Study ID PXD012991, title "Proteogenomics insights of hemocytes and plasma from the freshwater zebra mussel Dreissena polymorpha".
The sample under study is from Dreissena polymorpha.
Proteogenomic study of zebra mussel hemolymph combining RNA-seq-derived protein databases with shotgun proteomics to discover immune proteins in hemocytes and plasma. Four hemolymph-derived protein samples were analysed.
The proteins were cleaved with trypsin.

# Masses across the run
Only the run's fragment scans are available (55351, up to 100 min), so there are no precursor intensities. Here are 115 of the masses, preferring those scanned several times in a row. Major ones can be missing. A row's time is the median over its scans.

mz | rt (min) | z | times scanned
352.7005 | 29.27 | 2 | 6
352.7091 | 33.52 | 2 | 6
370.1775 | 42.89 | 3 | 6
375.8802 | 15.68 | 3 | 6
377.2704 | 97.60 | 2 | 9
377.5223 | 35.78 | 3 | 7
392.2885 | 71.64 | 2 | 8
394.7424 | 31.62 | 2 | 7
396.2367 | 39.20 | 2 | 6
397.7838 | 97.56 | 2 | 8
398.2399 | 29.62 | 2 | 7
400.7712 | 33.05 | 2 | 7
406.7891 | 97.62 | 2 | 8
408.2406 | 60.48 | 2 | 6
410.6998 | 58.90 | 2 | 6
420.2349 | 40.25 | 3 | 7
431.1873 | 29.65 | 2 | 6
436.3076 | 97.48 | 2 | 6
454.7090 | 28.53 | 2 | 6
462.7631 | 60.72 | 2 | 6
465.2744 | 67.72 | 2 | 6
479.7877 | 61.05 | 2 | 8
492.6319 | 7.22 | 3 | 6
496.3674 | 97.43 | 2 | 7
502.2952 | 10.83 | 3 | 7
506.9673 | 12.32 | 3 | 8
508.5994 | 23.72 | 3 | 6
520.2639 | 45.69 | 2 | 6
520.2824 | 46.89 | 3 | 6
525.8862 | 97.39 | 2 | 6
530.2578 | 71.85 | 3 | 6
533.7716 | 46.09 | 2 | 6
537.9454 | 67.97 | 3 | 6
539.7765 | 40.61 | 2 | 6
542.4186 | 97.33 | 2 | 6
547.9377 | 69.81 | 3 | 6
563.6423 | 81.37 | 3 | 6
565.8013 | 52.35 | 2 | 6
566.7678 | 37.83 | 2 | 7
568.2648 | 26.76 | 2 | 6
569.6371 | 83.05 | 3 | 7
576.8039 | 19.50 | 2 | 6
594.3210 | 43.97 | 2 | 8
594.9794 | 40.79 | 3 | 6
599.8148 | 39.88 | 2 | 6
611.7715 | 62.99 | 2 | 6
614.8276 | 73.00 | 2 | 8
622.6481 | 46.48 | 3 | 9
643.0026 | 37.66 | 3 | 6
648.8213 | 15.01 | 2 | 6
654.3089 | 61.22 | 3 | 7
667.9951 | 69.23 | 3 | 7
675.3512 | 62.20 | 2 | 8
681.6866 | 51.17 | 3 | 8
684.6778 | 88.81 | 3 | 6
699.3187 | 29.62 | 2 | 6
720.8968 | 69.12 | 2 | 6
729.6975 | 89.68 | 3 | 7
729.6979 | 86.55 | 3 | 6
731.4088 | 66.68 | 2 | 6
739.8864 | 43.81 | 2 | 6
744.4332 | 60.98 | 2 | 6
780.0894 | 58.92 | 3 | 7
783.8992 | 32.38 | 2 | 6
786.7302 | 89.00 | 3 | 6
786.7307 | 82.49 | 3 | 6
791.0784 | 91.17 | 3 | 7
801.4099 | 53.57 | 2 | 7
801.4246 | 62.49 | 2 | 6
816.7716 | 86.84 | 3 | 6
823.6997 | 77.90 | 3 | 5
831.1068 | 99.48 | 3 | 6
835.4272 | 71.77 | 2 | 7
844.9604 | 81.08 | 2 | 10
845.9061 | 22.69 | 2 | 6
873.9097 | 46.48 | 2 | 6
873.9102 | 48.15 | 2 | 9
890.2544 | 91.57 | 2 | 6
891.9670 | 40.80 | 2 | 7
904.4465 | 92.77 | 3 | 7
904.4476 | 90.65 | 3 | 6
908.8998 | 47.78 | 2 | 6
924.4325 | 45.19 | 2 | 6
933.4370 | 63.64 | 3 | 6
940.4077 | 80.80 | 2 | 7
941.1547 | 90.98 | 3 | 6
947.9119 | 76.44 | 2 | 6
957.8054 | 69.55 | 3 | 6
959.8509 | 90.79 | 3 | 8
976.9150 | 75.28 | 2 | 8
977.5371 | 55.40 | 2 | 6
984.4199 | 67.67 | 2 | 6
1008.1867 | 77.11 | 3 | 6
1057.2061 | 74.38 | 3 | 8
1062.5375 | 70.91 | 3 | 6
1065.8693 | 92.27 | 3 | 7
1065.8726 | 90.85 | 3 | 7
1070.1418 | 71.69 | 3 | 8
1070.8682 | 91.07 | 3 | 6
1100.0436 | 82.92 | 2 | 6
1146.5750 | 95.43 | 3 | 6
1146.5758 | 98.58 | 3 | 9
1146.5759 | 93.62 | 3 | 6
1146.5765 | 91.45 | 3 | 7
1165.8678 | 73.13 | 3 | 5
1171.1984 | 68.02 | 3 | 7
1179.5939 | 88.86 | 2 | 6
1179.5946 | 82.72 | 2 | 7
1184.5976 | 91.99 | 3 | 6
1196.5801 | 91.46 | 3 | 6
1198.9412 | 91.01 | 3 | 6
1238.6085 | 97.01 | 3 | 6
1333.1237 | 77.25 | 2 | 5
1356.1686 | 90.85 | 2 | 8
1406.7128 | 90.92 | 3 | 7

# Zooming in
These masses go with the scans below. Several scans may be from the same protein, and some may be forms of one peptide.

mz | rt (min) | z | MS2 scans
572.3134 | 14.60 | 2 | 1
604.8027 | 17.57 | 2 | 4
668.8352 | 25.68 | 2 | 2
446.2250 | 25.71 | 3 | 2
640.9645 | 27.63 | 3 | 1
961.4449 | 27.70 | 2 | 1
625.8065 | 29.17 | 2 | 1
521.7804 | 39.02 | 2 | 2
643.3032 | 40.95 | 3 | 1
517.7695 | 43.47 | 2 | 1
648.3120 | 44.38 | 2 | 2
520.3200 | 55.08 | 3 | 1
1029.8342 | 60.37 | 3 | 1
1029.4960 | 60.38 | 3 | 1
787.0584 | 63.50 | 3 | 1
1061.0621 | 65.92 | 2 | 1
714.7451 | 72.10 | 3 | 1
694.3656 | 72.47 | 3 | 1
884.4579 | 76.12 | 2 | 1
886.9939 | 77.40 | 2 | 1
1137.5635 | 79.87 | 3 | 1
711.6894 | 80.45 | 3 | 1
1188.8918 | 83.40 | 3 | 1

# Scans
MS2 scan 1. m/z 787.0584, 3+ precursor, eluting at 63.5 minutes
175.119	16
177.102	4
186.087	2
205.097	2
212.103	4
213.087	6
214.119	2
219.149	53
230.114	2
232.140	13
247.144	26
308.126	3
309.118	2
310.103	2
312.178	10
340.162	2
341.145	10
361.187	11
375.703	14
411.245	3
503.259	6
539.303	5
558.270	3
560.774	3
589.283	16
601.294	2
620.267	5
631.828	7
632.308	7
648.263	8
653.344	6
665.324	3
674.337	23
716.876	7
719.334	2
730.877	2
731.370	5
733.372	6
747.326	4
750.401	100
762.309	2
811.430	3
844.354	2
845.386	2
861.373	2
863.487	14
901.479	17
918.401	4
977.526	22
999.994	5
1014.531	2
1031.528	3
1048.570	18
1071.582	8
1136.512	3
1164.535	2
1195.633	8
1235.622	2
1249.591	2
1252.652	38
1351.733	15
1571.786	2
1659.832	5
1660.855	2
Possible sequences: {"FVNPDQSGYVGFANLPNQVHR": "99%"}
Source protein: Septin (DPMN_013762, A0A9D4N610)
Fragment ions:
- y1, 175.119
- internal-GF-CO, 177.102
- internal-AN, 186.087
- internal-GF, 205.097
- internal-NP, 212.103
- internal-PD, 213.087
- internal-VN, 214.119
- a2, 219.149
- b2, 247.144
- internal-SGY, 308.126
- y2, 312.178
- internal-PNQ, 340.162
- internal-PDQ, 341.145
- b3, 361.187
- y6++, 375.703
- y3, 411.245
- y4, 539.303
- internal-PDQSGY, 648.263
- y5, 653.344
- y6-NH3, 733.372
- y6, 750.401
- b8, 845.386
- y7, 863.487
- y8, 977.526
- y18++, 999.994
- y9-NH3, 1031.528
- y9, 1048.570
- b11, 1164.535
- y10, 1195.633
- y11-NH3, 1235.622
- y11, 1252.652
- y12, 1351.733
- y14, 1571.786

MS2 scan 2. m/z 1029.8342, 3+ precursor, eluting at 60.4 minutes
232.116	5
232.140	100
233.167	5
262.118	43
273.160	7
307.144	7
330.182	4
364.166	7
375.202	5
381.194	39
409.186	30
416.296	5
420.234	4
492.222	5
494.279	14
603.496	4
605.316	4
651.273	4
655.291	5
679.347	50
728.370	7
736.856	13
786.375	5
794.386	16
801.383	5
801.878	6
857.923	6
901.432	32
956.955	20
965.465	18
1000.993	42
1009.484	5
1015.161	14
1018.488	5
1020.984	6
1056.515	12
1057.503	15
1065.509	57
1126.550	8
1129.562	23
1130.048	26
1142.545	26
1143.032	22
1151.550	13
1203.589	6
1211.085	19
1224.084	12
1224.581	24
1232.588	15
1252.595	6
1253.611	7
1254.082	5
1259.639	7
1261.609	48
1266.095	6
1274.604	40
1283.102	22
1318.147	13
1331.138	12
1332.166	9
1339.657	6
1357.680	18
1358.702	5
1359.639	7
Possible sequences: unidentified

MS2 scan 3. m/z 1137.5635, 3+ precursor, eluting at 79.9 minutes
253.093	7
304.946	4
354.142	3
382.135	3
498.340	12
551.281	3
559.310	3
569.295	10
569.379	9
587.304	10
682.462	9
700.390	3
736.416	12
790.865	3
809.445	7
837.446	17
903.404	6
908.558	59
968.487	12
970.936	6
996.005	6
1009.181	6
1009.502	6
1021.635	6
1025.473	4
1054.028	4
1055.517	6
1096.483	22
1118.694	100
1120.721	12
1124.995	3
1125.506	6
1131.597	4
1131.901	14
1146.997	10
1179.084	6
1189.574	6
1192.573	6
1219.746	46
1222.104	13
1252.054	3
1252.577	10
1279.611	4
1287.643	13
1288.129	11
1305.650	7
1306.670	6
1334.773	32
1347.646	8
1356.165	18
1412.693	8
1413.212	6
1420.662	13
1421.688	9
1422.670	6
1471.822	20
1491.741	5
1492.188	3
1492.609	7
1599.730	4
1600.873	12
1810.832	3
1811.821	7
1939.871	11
Possible sequences: {"TLGDSLIHMSHIDC[Carbamidomethyl]MVEHDTPLPEIAPIIR": "99%"}
Source protein: Acetyl-CoA hydrolase (DPMN_118906, A0A9D4JRH9)
Fragment ions:
- internal-HD, 253.093
- internal-HDT, 354.142
- internal-EHD, 382.135
- y4, 498.340
- a6, 559.310
- b6-H2O, 569.295
- y5, 569.379
- b6, 587.304
- y6, 682.462
- b7, 700.390
- y13++, 736.416
- b14++, 790.865
- b8, 837.446
- y8, 908.558
- b9, 968.487
- y17++, 996.005
- y9, 1021.635
- b10, 1055.517
- b19++, 1096.483
- y10, 1118.694
- precursor-NH3+++, 1131.901
- b20++, 1146.997
- b11, 1192.573
- y11, 1219.746
- y21++, 1222.104
- b22++, 1252.054
- y22++, 1287.643
- b12, 1305.650
- y12, 1334.773
- y23-NH3++, 1347.646
- y23++, 1356.165
- y24++, 1412.693
- b13, 1420.662
- b25++, 1421.688
- y13, 1471.822
- y14, 1600.873
- b16, 1810.832
- b16 M+1, 1811.821
- b17, 1939.871

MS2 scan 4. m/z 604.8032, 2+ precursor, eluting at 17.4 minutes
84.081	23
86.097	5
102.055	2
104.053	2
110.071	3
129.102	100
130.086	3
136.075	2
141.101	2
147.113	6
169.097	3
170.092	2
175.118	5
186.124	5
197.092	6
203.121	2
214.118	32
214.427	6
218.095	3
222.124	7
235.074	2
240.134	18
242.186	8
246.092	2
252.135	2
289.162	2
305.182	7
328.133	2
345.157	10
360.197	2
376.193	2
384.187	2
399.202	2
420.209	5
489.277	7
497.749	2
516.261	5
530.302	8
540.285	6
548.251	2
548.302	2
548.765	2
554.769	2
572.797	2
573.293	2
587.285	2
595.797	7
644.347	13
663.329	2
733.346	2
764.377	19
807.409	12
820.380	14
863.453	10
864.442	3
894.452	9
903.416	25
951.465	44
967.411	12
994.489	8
Possible sequences: {"VNMVTDKDTGK isolated at M+1": "99%"}
Source protein: RRM domain-containing protein (DPMN_153994, A0A9D4J5B4)
Fragment ions:
- K-NH3 immonium, 84.081
- M immonium, 104.053
- y1-H2O, 129.102
- y1-NH3, 130.086
- y1, 147.113
- a2, 186.124
- b2-NH3, 197.092
- b2, 214.118
- y3, 305.182
- b3-NH3, 328.133
- b3, 345.157
- y4, 420.209
- y9++, 497.749
- y5, 548.302
- y10++, 554.769
- y6, 663.329
- y7, 764.377
- y8, 863.453
- b8, 903.416
- y9, 994.489

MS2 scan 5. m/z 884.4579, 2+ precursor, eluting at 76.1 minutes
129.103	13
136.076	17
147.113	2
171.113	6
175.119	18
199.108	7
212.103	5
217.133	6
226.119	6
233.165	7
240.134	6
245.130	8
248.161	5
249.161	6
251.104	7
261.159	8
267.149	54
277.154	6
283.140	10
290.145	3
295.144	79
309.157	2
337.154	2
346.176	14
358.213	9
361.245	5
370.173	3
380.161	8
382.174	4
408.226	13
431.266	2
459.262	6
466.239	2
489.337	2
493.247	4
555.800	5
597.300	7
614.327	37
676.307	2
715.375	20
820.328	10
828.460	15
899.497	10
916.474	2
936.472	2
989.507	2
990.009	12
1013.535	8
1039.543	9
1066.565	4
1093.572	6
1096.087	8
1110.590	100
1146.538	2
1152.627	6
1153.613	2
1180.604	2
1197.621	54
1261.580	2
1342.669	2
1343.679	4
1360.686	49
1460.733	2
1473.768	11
Possible sequences: {"FFIYSPNALTPQVDR": "99%"}
Source protein: Acetyl-CoA hydrolase (DPMN_118906, A0A9D4JRH9)
Fragment ions:
- Y immonium, 136.076
- internal-TP-CO, 171.113
- y1, 175.119
- internal-TP, 199.108
- internal-PN, 212.103
- internal-PQ, 226.119
- internal-FI-CO, 233.165
- internal-IY-CO, 249.161
- internal-YS, 251.104
- internal-FI, 261.159
- a2, 267.149
- internal-IY, 277.154
- internal-PNA, 283.140
- y2, 290.145
- b2, 295.144
- internal-SPNA, 370.173
- b3, 408.226
- y10++, 555.800
- y5-NH3, 597.300
- y5, 614.327
- y6, 715.375
- y7, 828.460
- y8, 899.497
- y9, 1013.535
- y10-NH3, 1093.572
- y10, 1110.590
- y11-NH3, 1180.604
- y11, 1197.621
- y12-H2O, 1342.669
- y12, 1360.686
- y13, 1473.768

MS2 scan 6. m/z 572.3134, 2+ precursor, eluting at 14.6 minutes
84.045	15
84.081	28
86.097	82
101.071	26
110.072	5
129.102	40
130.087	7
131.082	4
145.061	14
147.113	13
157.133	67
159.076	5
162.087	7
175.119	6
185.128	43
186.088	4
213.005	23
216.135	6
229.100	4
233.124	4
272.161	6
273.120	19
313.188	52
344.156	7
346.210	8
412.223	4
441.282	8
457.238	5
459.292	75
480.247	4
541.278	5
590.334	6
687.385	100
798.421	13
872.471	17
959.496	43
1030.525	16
Possible sequences: {"LASGQPMPSKK": "99%"}
Source protein: Septin (DPMN_013762, A0A9D4N610)
Fragment ions:
- Q-NH3 immonium, 84.045
- K-NH3 immonium, 84.081
- L/I immonium, 86.097
- Q immonium, 101.071
- y1-H2O, 129.102
- y1-NH3, 130.087
- internal-AS-CO, 131.082
- internal-SG, 145.061
- y1, 147.113
- a2, 157.133
- internal-AS, 159.076
- b2, 185.128
- internal-GQ, 186.088
- internal-SK, 216.135
- internal-PM, 229.100
- b3, 272.161
- internal-SGQ, 273.120
- internal-PSK, 313.188
- internal-ASGQ, 344.156
- y4-H2O, 441.282
- b5, 457.238
- y4, 459.292
- y9++, 480.247
- internal-PMPSK, 541.278
- y5, 590.334
- y6, 687.385
- y7-NH3, 798.421
- y8, 872.471
- y9, 959.496
- y10, 1030.525

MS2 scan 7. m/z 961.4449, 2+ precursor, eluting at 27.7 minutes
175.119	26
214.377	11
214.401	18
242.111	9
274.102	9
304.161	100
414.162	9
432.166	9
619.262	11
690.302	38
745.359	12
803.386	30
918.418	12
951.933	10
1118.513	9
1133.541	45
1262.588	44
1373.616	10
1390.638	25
Possible sequences: {"GTTGDVQESKDIAAEDER isolated at M+1": "99%"}
Source protein: BMERB domain-containing protein (DPMN_097013, A0A9D4LCG9)
Fragment ions:
- y1, 175.119
- b3-H2O, 242.111
- internal-TGD, 274.102
- y2, 304.161
- b5-H2O, 414.162
- b5, 432.166
- y5, 619.262
- y6, 690.302
- y13++, 745.359
- y7, 803.386
- y8, 918.418
- precursor-H2O++, 951.933
- b11, 1118.513
- y10, 1133.541
- y11, 1262.588
- y12-NH3, 1373.616
- y12, 1390.638

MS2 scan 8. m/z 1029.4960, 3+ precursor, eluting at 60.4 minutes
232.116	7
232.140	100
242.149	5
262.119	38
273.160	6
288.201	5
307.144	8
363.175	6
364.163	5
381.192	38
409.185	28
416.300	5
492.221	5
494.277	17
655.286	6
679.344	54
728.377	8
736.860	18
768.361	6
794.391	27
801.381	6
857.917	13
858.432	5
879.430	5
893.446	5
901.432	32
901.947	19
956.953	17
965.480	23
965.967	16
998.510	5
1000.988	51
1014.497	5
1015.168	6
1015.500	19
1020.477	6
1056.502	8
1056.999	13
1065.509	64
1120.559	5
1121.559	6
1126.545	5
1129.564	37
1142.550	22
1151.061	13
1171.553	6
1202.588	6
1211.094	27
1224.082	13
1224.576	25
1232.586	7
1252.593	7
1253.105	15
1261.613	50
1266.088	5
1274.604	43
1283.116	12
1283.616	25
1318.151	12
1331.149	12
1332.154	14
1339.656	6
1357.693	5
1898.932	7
Possible sequences: {"GFGFITYK[Carbamyl]EAQSIEDAQAHRPHNVDGR": "90%"}
Source protein: RRM domain-containing protein (DPMN_153994, A0A9D4J5B4)
Fragment ions:
- y2, 232.140
- b3, 262.119
- a4, 381.192
- b4, 409.185
- y12++, 679.344
- y13++, 736.860
- y7, 794.391
- y14++, 801.381
- y15++, 857.917
- y16++, 901.432
- y17-NH3++, 956.953
- y18++, 1000.988
- y19-H2O++, 1056.502
- y19-NH3++, 1056.999
- y19++, 1065.509
- y20-NH3++, 1142.550
- y20++, 1151.061
- y21-NH3++, 1224.082
- y21-NH3++ M+1, 1224.576
- y21++, 1232.586
- y22-NH3++, 1274.604
- y22++, 1283.116
- y22++ M+1, 1283.616
- y23-NH3++, 1331.149
- y23++, 1339.656
- y12, 1357.693

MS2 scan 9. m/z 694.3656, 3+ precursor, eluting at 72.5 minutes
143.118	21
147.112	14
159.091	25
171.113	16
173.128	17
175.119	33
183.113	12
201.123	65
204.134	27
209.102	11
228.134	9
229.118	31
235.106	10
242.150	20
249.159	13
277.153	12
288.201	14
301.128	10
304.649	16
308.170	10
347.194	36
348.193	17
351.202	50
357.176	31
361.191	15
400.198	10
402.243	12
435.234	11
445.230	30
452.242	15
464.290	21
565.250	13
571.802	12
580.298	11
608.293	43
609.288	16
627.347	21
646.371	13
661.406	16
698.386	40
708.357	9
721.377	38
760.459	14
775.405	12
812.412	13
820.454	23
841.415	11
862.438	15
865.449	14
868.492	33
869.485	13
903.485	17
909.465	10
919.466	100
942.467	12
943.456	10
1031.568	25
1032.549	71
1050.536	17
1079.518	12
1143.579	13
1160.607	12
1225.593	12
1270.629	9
Possible sequences: {"AHVHYIVTEYGIAYLFGK": "99%"}
Source protein: Acetyl-CoA hydrolase (DPMN_118906, A0A9D4JRH9)
Fragment ions:
- y1, 147.112
- y2, 204.134
- b2, 209.102
- internal-GIA, 242.150
- b5++, 304.649
- b3, 308.170
- internal-IAY, 348.193
- y3, 351.202
- b6++, 361.191
- internal-VHY, 400.198
- b4, 445.230
- b8-H2O++, 452.242
- y4, 464.290
- y10-H2O++, 571.802
- a5, 580.298
- b5, 608.293
- y5, 627.347
- y6, 698.386
- b6, 721.377
- b7, 820.454
- y8, 868.492
- b8-H2O, 903.485
- y9, 1031.568
- b9, 1050.536
- y10-NH3, 1143.579
- y10, 1160.607
- b11, 1270.629

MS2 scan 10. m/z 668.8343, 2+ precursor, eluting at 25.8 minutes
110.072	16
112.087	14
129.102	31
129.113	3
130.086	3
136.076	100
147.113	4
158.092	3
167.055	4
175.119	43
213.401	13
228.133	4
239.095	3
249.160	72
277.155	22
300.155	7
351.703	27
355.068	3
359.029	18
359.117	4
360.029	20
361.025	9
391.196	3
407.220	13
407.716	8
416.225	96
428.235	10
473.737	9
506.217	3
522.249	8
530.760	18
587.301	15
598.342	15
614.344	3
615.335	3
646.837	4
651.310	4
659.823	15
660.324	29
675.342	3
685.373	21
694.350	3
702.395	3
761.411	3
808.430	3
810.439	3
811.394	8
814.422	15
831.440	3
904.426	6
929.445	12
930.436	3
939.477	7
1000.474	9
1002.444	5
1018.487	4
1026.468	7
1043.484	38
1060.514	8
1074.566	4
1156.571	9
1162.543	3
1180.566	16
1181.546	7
Possible sequences: {"YLNDESGLNRR": "99%"}
Source protein: Septin (DPMN_013762, A0A9D4N610)
Fragment ions:
- R-NH3 immonium, 112.087
- R immonium, 129.113
- Y immonium, 136.076
- y1-NH3, 158.092
- y1, 175.119
- internal-LN, 228.133
- a2, 249.160
- b2, 277.155
- y6++, 351.703
- internal-NDE, 359.117
- b3, 391.196
- y7-H2O++, 407.220
- y7-NH3++, 407.716
- y7++, 416.225
- y3-NH3, 428.235
- y8++, 473.737
- b4, 506.217
- y9-NH3++, 522.249
- y9++, 530.760
- y10++, 587.301
- y5-NH3, 598.342
- precursor-H2O++, 659.823
- precursor-NH3++, 660.324
- y6-NH3, 685.373
- y6, 702.395
- y7-NH3, 814.422
- y7, 831.440
- y8-NH3, 929.445
- y9-NH3, 1043.484
- y9, 1060.514
- y10-NH3, 1156.571
- b10, 1162.543

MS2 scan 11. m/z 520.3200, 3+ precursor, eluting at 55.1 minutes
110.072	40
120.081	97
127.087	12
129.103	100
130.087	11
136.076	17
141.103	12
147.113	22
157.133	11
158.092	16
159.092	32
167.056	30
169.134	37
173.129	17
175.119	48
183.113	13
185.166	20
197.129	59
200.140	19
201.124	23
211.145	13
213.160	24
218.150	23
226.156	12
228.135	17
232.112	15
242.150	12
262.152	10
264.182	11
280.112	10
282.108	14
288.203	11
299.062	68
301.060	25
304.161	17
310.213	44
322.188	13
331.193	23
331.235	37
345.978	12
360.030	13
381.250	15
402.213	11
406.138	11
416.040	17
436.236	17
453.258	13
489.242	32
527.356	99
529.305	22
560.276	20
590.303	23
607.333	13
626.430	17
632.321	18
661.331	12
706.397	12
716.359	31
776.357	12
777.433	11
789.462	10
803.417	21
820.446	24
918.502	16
Possible sequences: {"ALHNK[Carbamyl]VNIVPVLAK": "90%"}
Source protein: Septin (DPMN_013762, A0A9D4N610)
Fragment ions:
- H immonium, 110.072
- y1-H2O, 129.103
- y1-NH3, 130.087
- y1, 147.113
- a2, 157.133
- y2-H2O, 200.140
- y2-NH3, 201.124
- y2, 218.150
- y5++, 264.182
- internal-IVP, 310.213
- b3, 322.188
- y3, 331.235
- internal-PVLA, 381.250
- b7-NH3++, 402.213
- y5, 527.356
- b5-NH3, 590.303
- b5, 607.333
- y6, 626.430
- b6, 706.397
- b7-NH3, 803.417
- b7, 820.446

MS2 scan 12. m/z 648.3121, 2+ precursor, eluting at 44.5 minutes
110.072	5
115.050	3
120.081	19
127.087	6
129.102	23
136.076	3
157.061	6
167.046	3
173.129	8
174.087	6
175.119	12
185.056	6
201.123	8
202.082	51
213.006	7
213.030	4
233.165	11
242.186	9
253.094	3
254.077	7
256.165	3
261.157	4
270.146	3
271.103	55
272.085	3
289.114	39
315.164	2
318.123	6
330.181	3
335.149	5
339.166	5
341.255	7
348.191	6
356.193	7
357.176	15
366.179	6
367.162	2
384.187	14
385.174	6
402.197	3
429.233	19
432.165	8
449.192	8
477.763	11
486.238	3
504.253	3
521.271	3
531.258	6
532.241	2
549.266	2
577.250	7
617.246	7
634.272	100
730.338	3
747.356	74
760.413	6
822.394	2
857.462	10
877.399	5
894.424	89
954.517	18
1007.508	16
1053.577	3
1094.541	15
Possible sequences: {"SNSLFIGQNC[Carbamidomethyl]R": "99%"}
Source protein: Acetyl-CoA hydrolase (DPMN_118906, A0A9D4JRH9)
Fragment ions:
- F immonium, 120.081
- internal-SL-CO, 173.129
- a2, 174.087
- y1, 175.119
- b2-NH3, 185.056
- internal-SL, 201.123
- b2, 202.082
- internal-LF-CO, 233.165
- internal-LF, 261.157
- b3-H2O, 271.103
- b3-NH3, 272.085
- b3, 289.114
- internal-NSL, 315.164
- y2-NH3, 318.123
- internal-SLF-H2O, 330.181
- y2, 335.149
- internal-SLF, 348.191
- b4-H2O, 384.187
- b4-NH3, 385.174
- b4, 402.197
- y3-NH3, 432.165
- y3, 449.192
- y8++, 504.253
- a5, 521.271
- b5-H2O, 531.258
- b5-NH3, 532.241
- b5, 549.266
- y4, 577.250
- y5-NH3, 617.246
- y5, 634.272
- y6, 747.356
- y7-NH3, 877.399
- y7, 894.424
- y8, 1007.508
- y9, 1094.541
Apparently also in the isolation window: LKVPPPVNQFR, 2+, precursor 647.89. Ions: b2 242.186, b3 341.255, y6 760.413, y7 857.462, y8 954.517, y9 1053.577

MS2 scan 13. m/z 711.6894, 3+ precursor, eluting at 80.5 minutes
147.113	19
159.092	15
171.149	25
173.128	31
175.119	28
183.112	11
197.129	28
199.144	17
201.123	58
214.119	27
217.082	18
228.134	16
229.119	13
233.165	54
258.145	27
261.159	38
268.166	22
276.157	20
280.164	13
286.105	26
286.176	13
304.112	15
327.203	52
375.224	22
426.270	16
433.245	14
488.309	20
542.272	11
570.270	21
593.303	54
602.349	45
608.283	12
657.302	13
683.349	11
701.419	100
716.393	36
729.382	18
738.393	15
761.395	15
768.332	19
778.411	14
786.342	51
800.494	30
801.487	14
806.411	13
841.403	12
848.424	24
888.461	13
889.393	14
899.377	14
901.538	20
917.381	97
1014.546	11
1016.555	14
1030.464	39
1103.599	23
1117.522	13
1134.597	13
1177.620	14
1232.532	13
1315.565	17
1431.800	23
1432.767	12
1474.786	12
Possible sequences: {"DLGFHSEMISDTVVNLVEK": "99%"}
Source protein: Acetyl-CoA hydrolase (DPMN_118906, A0A9D4JRH9)
Fragment ions:
- y1, 147.113
- internal-VV-CO, 171.149
- internal-VV, 199.144
- a2, 201.123
- internal-VN, 214.119
- internal-SE, 217.082
- internal-NL, 228.134
- b2, 229.119
- a3, 258.145
- y2, 276.157
- internal-SDT-H2O, 286.105
- internal-SDT, 304.112
- internal-VNL, 327.203
- y3, 375.224
- internal-VVNL, 426.270
- y4, 488.309
- a5, 542.272
- b5, 570.270
- y5, 602.349
- b6, 657.302
- y6, 701.419
- b7-H2O, 768.332
- b7, 786.342
- y7, 800.494
- a8, 889.393
- b8-H2O, 899.377
- y8, 901.538
- b8, 917.381
- y9, 1016.555
- b9, 1030.464
- y10, 1103.599
- b11, 1232.532
- b12-H2O, 1315.565

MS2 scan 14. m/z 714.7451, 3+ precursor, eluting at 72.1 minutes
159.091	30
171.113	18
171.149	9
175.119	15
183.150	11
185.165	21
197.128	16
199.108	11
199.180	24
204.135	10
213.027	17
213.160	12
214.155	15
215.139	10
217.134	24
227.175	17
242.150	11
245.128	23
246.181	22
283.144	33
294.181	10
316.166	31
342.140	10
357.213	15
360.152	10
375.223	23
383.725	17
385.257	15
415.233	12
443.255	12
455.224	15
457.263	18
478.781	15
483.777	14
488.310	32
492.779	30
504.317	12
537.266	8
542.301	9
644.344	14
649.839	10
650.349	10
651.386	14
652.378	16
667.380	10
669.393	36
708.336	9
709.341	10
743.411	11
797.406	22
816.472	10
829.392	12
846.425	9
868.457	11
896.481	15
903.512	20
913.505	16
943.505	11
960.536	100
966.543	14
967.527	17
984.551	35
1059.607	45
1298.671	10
Possible sequences: {"QLKEAVPFAVVGSNTIIEVK": "99%"}
Source protein: Septin (DPMN_013762, A0A9D4N610)
Fragment ions:
- internal-AV, 171.113
- internal-VP, 197.128
- internal-II-CO, 199.180
- a2, 214.155
- internal-TI, 215.139
- internal-PF-CO, 217.134
- internal-II, 227.175
- b2, 242.150
- internal-PF, 245.128
- y2, 246.181
- internal-PFA, 316.166
- y3-H2O, 357.213
- internal-GSNT, 360.152
- y3, 375.223
- b7++, 383.725
- internal-AVPF, 415.233
- y8-H2O++, 443.255
- b8++, 457.263
- b9-H2O++, 483.777
- y4, 488.310
- b9++, 492.779
- b6-H2O, 651.386
- b6, 669.393
- y7, 816.472
- b8-NH3, 896.481
- y8, 903.512
- b8, 913.505
- y9-NH3, 943.505
- y9, 960.536
- b9-H2O, 966.543
- b9-NH3, 967.527
- b9, 984.551
- y10, 1059.607

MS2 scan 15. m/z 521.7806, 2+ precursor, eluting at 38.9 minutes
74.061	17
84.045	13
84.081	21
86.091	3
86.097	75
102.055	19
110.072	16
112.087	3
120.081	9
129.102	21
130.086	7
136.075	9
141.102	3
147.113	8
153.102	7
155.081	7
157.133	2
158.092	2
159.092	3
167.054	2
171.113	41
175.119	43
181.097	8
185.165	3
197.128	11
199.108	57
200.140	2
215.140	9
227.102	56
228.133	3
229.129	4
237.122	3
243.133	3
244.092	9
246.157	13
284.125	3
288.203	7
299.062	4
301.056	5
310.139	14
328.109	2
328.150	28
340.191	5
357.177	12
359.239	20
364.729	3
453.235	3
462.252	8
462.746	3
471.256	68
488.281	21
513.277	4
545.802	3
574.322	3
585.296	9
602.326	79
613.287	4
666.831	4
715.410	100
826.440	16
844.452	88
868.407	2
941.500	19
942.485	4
Possible sequences: {"TPEINEIAR": "99%"}
Source protein: Acetyl-CoA hydrolase (DPMN_118906, A0A9D4JRH9)
Fragment ions:
- a1, 74.061
- E-H2O immonium, 84.045
- L/I immonium, 86.097
- E immonium, 102.055
- R-NH3 immonium, 112.087
- y1-NH3, 158.092
- a2, 171.113
- y1, 175.119
- b2-H2O, 181.097
- b2, 199.108
- internal-IN-CO, 200.140
- internal-EI-CO, 215.140
- internal-PE, 227.102
- internal-IN, 228.133
- y2-NH3, 229.129
- internal-EI, 243.133
- internal-NE, 244.092
- y2, 246.157
- b3-H2O, 310.139
- b3, 328.150
- internal-EIN, 357.177
- y3, 359.239
- y8-H2O++, 462.252
- y8-NH3++, 462.746
- y8++, 471.256
- y4, 488.281
- y5-NH3, 585.296
- y5, 602.326
- y6, 715.410
- y7-H2O, 826.440
- y7, 844.452
- y8, 941.500

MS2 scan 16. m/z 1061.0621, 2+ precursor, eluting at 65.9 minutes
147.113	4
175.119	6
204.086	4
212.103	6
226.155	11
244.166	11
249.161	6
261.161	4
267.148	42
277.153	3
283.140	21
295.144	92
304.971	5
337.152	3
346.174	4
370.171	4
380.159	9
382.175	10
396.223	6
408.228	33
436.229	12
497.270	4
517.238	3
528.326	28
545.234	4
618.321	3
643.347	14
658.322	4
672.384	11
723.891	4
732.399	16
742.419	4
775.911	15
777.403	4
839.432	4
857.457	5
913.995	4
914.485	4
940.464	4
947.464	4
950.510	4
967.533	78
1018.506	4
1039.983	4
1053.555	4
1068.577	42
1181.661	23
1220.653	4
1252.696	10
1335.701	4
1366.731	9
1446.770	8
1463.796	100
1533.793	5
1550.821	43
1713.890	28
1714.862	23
Relative to scan 5, the neutral mass is about 353.21 Da heavier. Shared peaks include scan 5's b2 and b3. Moved by the same mass: that scan's y1 to 528.326 (y4 here), y2 to 643.347 (y5 here), y5 to 967.533 (y8 here), y6 to 1068.577 (y9 here), y7 to 1181.661 (y10 here).
Possible sequences: {"FFIYSPNALTPQVDRQPK": "99%"}
Source protein: Acetyl-CoA hydrolase (DPMN_118906, A0A9D4JRH9)
Fragment ions:
- y1, 147.113
- internal-PN, 212.103
- y2-H2O, 226.155
- y2, 244.166
- internal-IY-CO, 249.161
- internal-FI, 261.161
- a2, 267.148
- internal-IY, 277.153
- internal-PNA, 283.140
- b2, 295.144
- internal-SPNA, 370.171
- internal-PNAL, 396.223
- b3, 408.228
- internal-PNALT, 497.270
- y4, 528.326
- y5, 643.347
- b5, 658.322
- y13-NH3++, 723.891
- y13++, 732.399
- y6, 742.419
- y14++, 775.911
- y15++, 857.457
- y16++, 913.995
- b8, 940.464
- y8-NH3, 950.510
- y8, 967.533
- b9, 1053.555
- y9, 1068.577
- y10, 1181.661
- y11, 1252.696
- y12, 1366.731
- y13-NH3, 1446.770
- y13, 1463.796
- y14-NH3, 1533.793
- y14, 1550.821
- y15, 1713.890

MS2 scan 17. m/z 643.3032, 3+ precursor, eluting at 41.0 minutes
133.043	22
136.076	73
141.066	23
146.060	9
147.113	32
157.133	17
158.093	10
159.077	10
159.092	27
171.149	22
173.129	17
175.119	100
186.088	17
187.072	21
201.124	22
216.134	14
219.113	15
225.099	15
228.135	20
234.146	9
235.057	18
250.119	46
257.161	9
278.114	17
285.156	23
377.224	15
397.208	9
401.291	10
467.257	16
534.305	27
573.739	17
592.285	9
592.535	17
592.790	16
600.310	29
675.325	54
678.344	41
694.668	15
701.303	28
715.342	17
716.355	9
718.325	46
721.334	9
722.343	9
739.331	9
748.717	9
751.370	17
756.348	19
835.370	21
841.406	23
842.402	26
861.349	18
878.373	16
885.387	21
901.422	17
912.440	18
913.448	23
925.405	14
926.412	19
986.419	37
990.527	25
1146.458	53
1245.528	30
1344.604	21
Possible sequences: {"ADINAVVVC[Carbamidomethyl]TENNSHER": "99%"}
Source protein: Gfo/Idh/MocA-like oxidoreductase N-terminal domain-containing protein (DPMN_055693, A0A9D4HSX8)
Fragment ions:
- C(cam) immonium, 133.043
- y1-NH3, 158.093
- a2, 159.077
- y1, 175.119
- b2, 187.072
- internal-NAV, 285.156
- y9++, 573.739
- y12++, 722.343
- y6, 756.348
- y7, 885.387
- y8, 986.419
- y9, 1146.458
- y10, 1245.528
- y11, 1344.604

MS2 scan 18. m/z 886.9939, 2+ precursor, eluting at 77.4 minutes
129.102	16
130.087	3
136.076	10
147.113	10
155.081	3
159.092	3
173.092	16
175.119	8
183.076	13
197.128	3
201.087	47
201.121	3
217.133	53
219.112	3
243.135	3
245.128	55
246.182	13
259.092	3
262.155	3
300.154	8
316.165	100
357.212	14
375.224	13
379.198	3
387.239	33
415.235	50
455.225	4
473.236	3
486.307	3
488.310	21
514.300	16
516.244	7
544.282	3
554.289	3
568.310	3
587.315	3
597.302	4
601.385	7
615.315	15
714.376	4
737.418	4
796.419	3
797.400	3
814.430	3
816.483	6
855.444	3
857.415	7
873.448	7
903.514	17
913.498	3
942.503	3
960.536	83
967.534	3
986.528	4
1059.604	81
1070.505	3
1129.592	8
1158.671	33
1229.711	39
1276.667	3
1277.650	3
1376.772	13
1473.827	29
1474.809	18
Against scan 14, the neutral mass is about 369.24 Da lighter. Shared peaks include that scan's y2, y3, y4, y7, y8, y9 and y10. Moved by the same mass: that scan's b6 to 300.154 (b3 here), b9 to 615.315 (b6 here).
Possible sequences: {"EAVPFAVVGSNTIIEVK": "99%"}
Source protein: Septin (DPMN_013762, A0A9D4N610)
Fragment ions:
- y1-H2O, 129.102
- y1-NH3, 130.087
- y1, 147.113
- a2, 173.092
- b2-H2O, 183.076
- internal-VP, 197.128
- b2, 201.087
- internal-PF-CO, 217.133
- internal-FA, 219.112
- internal-IE, 243.135
- internal-PF, 245.128
- y2, 246.182
- b3, 300.154
- internal-PFA, 316.165
- y3-H2O, 357.212
- y3, 375.224
- b4-H2O, 379.198
- internal-AVPF, 415.235
- y4, 488.310
- internal-PFAVV, 514.300
- b5, 544.282
- a6, 587.315
- b6-H2O, 597.302
- y5, 601.385
- b6, 615.315
- b7, 714.376
- y14++, 737.418
- y7, 816.483
- y8, 903.514
- y9, 960.536
- y10, 1059.604
- y11, 1158.671
- y12, 1229.711
- y13, 1376.772
- y14, 1473.827

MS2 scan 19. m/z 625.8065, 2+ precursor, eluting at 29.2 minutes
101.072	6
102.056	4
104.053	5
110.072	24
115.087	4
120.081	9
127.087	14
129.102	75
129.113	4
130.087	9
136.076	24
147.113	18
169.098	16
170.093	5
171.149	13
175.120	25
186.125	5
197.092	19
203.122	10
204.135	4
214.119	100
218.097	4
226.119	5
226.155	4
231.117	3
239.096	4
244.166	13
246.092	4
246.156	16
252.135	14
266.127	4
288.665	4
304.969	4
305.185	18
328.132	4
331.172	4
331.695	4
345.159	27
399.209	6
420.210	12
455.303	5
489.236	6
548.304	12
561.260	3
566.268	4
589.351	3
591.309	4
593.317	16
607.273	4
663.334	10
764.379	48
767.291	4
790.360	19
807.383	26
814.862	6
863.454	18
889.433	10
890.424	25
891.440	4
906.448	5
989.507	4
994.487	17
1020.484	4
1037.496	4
Possible sequences: unassigned

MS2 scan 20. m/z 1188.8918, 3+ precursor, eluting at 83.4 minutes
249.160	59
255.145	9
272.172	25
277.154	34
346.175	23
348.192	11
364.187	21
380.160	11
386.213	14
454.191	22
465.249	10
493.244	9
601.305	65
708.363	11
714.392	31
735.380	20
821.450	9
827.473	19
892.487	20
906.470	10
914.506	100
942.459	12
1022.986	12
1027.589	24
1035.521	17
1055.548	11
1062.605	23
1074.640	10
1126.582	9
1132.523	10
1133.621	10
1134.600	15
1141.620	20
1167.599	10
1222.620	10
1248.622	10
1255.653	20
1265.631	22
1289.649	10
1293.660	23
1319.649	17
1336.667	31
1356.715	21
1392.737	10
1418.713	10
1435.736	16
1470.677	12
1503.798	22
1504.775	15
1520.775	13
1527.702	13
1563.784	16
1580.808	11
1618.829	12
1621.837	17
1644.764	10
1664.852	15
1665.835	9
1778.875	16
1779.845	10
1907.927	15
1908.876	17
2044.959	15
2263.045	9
Possible sequences: {"LYSFLDDNSFVAFHEC[Carbamidomethyl]DFTNNISLISQNPR isolated at M+1": "90%", "LYSFLDDN[Deamidated]SFVAFHEC[Carbamidomethyl]DFTNNISLISQNPR": "10%"}
Source protein: Acetyl-CoA hydrolase (DPMN_118906, A0A9D4JRH9)
Fragment ions, assuming the first:
- a2, 249.160
- y2-NH3, 255.145
- y2, 272.172
- b2, 277.154
- b3-H2O, 346.175
- internal-SFL, 348.192
- b3, 364.187
- y3, 386.213
- internal-FVAF, 465.249
- b4-H2O, 493.244
- y5, 601.305
- y6, 714.392
- y7, 827.473
- y8, 914.506
- y17++, 1022.986
- y9, 1027.589
- y10, 1141.620
- y11, 1255.653
- y12, 1356.715
- y25++, 1470.677
- y13, 1503.798
- y14, 1618.829
- y15, 1778.875
- y16, 1907.927
- y17, 2044.959
- y19, 2263.045

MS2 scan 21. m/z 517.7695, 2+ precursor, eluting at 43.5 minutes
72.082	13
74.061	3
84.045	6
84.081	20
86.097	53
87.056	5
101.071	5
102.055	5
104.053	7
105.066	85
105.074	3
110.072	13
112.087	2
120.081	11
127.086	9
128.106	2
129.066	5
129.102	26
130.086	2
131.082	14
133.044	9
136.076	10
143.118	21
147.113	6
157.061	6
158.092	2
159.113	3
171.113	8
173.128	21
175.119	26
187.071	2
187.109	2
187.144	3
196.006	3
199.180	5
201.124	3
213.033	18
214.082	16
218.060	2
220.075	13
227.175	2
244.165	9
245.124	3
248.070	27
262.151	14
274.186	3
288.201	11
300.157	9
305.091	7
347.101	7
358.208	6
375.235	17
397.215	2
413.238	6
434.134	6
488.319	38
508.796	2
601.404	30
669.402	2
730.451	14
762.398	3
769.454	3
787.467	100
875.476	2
Possible sequences: {"SC[Carbamidomethyl]GEILLSR": "99%"}
Source protein: Septin (DPMN_013762, A0A9D4N610)
Fragment ions:
- E-H2O immonium, 84.045
- L/I immonium, 86.097
- E immonium, 102.055
- R-NH3 immonium, 112.087
- C(cam) immonium, 133.044
- y1-NH3, 158.092
- internal-LS-CO, 173.128
- y1, 175.119
- internal-GE, 187.071
- internal-IL-CO, 199.180
- internal-LS, 201.124
- internal-C[Carbamidomethyl]G, 218.060
- a2, 220.075
- internal-IL, 227.175
- y2-NH3, 245.124
- b2, 248.070
- y2, 262.151
- internal-GEI, 300.157
- b3, 305.091
- internal-C[Carbamidomethyl]GE, 347.101
- y3-NH3, 358.208
- y3, 375.235
- internal-GEIL, 413.238
- b4, 434.134
- y4, 488.319
- y5, 601.404
- y6, 730.451
- y7-H2O, 769.454
- y7, 787.467

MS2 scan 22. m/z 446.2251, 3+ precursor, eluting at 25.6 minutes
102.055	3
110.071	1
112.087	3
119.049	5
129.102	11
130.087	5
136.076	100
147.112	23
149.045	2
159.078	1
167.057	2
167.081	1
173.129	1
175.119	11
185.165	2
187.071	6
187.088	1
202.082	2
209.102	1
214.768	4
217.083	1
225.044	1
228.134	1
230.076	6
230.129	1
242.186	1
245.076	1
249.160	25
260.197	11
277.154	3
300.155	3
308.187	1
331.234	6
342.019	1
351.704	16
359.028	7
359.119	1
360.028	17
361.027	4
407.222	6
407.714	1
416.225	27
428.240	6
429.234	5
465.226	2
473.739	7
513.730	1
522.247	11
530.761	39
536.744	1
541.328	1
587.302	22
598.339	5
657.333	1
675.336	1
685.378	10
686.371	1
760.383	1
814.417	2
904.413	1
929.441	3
The same neutral mass as scan 10, in a different charge state and at about the same time. Recurring here: that scan's b2, y1, y6++, y7++, y8++, y9++ and y10++.
Possible sequences: {"YLNDESGLNRR": "99%"}
Source protein: Septin (DPMN_013762, A0A9D4N610)
Fragment ions:
- E immonium, 102.055
- R-NH3 immonium, 112.087
- Y immonium, 136.076
- y1, 175.119
- internal-ND-CO, 202.082
- internal-ES, 217.083
- internal-LN, 228.134
- internal-ND, 230.076
- internal-DE, 245.076
- a2, 249.160
- b2, 277.154
- y5++, 308.187
- y6++, 351.704
- internal-NDE, 359.119
- y7-H2O++, 407.222
- y7-NH3++, 407.714
- y7++, 416.225
- y3-NH3, 428.240
- y8-NH3++, 465.226
- y8++, 473.739
- y9-NH3++, 522.247
- y9++, 530.761
- y10++, 587.302
- y5-NH3, 598.339
- y6-NH3, 685.378
- y7-NH3, 814.417
- y8-NH3, 929.441

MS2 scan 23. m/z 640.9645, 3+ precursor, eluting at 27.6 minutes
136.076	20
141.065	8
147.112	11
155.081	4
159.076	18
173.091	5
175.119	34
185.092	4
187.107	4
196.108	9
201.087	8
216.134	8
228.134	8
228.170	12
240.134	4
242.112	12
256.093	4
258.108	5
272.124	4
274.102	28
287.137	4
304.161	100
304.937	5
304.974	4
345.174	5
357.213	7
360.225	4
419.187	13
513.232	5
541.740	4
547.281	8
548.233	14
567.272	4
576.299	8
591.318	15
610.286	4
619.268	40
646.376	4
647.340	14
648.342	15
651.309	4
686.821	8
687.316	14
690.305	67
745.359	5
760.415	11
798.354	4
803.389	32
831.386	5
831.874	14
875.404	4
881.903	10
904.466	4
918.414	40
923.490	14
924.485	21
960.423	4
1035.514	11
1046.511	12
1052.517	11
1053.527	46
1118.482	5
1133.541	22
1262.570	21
Possible sequences: {"GTTGDVQESKDIAAEDER": "99%"}
Source protein: BMERB domain-containing protein (DPMN_097013, A0A9D4LCG9)
Fragment ions:
- b2-H2O, 141.065
- b2, 159.076
- internal-AE-CO, 173.091
- y1, 175.119
- internal-AE, 201.087
- internal-SK, 216.134
- internal-VQ, 228.134
- b3-H2O, 242.112
- internal-TGD-H2O, 256.093
- internal-QE, 258.108
- internal-GDV, 272.124
- internal-TGD, 274.102
- y2-NH3, 287.137
- y2, 304.161
- internal-ESK, 345.174
- y3, 419.187
- b6-H2O, 513.232
- y4, 548.233
- y10++, 567.272
- y5, 619.268
- y12-H2O++, 686.821
- y12-NH3++, 687.316
- y6, 690.305
- y13++, 745.359
- y7, 803.389
- y15++, 831.386
- y16++, 881.903
- y8, 918.414
- y9, 1046.511
- y10, 1133.541
Apparently also in the isolation window: VKEYLATDNVK, 2+, precursor 640.35. Ions: y1 147.112, b2 228.170, b3 357.213, y3 360.225, y5 576.299, y6 647.340, y7 760.415

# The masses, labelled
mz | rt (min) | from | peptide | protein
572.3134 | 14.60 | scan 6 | LASGQPMPSKK | Septin (A0A9D4N610)
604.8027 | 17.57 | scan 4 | VNMVTDKDTGK isolated at M+1 | RRM domain-containing protein (A0A9D4J5B4)
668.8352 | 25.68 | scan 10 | YLNDESGLNRR | Septin (A0A9D4N610)
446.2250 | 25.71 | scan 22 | YLNDESGLNRR | Septin (A0A9D4N610)
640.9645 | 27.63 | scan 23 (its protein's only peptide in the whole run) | GTTGDVQESKDIAAEDER | BMERB domain-containing protein (A0A9D4LCG9) (rests on one peptide)
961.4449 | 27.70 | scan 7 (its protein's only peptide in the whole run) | GTTGDVQESKDIAAEDER isolated at M+1 | BMERB domain-containing protein (A0A9D4LCG9) (rests on one peptide)
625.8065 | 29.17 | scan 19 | unknown | -
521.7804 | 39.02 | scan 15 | TPEINEIAR | Acetyl-CoA hydrolase (A0A9D4JRH9)
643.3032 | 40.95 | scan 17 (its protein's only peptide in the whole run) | ADINAVVVC[Carbamidomethyl]TENNSHER | Gfo/Idh/MocA-like oxidoreductase N-terminal domain-containing protein (A0A9D4HSX8) (rests on one peptide)
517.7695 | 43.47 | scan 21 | SC[Carbamidomethyl]GEILLSR | Septin (A0A9D4N610)
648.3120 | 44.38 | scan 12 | SNSLFIGQNC[Carbamidomethyl]R | Acetyl-CoA hydrolase (A0A9D4JRH9)
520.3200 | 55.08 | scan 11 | ALHNK[Carbamyl]VNIVPVLAK | Septin (A0A9D4N610)
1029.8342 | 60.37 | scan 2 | unknown | -
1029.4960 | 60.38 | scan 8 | GFGFITYK[Carbamyl]EAQSIEDAQAHRPHNVDGR | RRM domain-containing protein (A0A9D4J5B4)
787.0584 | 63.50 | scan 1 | FVNPDQSGYVGFANLPNQVHR | Septin (A0A9D4N610)
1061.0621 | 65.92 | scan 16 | FFIYSPNALTPQVDRQPK | Acetyl-CoA hydrolase (A0A9D4JRH9)
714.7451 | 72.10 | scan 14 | QLKEAVPFAVVGSNTIIEVK | Septin (A0A9D4N610)
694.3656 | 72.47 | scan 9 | AHVHYIVTEYGIAYLFGK | Acetyl-CoA hydrolase (A0A9D4JRH9)
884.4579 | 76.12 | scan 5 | FFIYSPNALTPQVDR | Acetyl-CoA hydrolase (A0A9D4JRH9)
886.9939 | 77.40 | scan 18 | EAVPFAVVGSNTIIEVK | Septin (A0A9D4N610)
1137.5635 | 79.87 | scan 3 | TLGDSLIHMSHIDC[Carbamidomethyl]MVEHDTPLPEIAPIIR | Acetyl-CoA hydrolase (A0A9D4JRH9)
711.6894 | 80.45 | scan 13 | DLGFHSEMISDTVVNLVEK | Acetyl-CoA hydrolase (A0A9D4JRH9)
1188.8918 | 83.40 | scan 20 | LYSFLDDNSFVAFHEC[Carbamidomethyl]DFTNNISLISQNPR isolated at M+1 | Acetyl-CoA hydrolase (A0A9D4JRH9)

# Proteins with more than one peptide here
- Scans 1, 6, 10, 11, 14, 18, 21 and 22: 7 peptides of Septin (DPMN_013762, A0A9D4N610). These scans cover residues 52-60, 64-84, 184-194, 225-238, 285-304 and 359-369 of its 432 residues.
- Scans 3, 5, 9, 12, 13, 15, 16 and 20: 8 peptides of Acetyl-CoA hydrolase (DPMN_118906, A0A9D4JRH9). These scans cover residues 24-41, 110-120, 195-233, 266-284, 310-339 and 418-435 of its 470 residues.
- Scans 4 and 8: 2 peptides of RRM domain-containing protein (DPMN_153994, A0A9D4J5B4). These scans cover residues 57-83 and 135-145 of its 201 residues.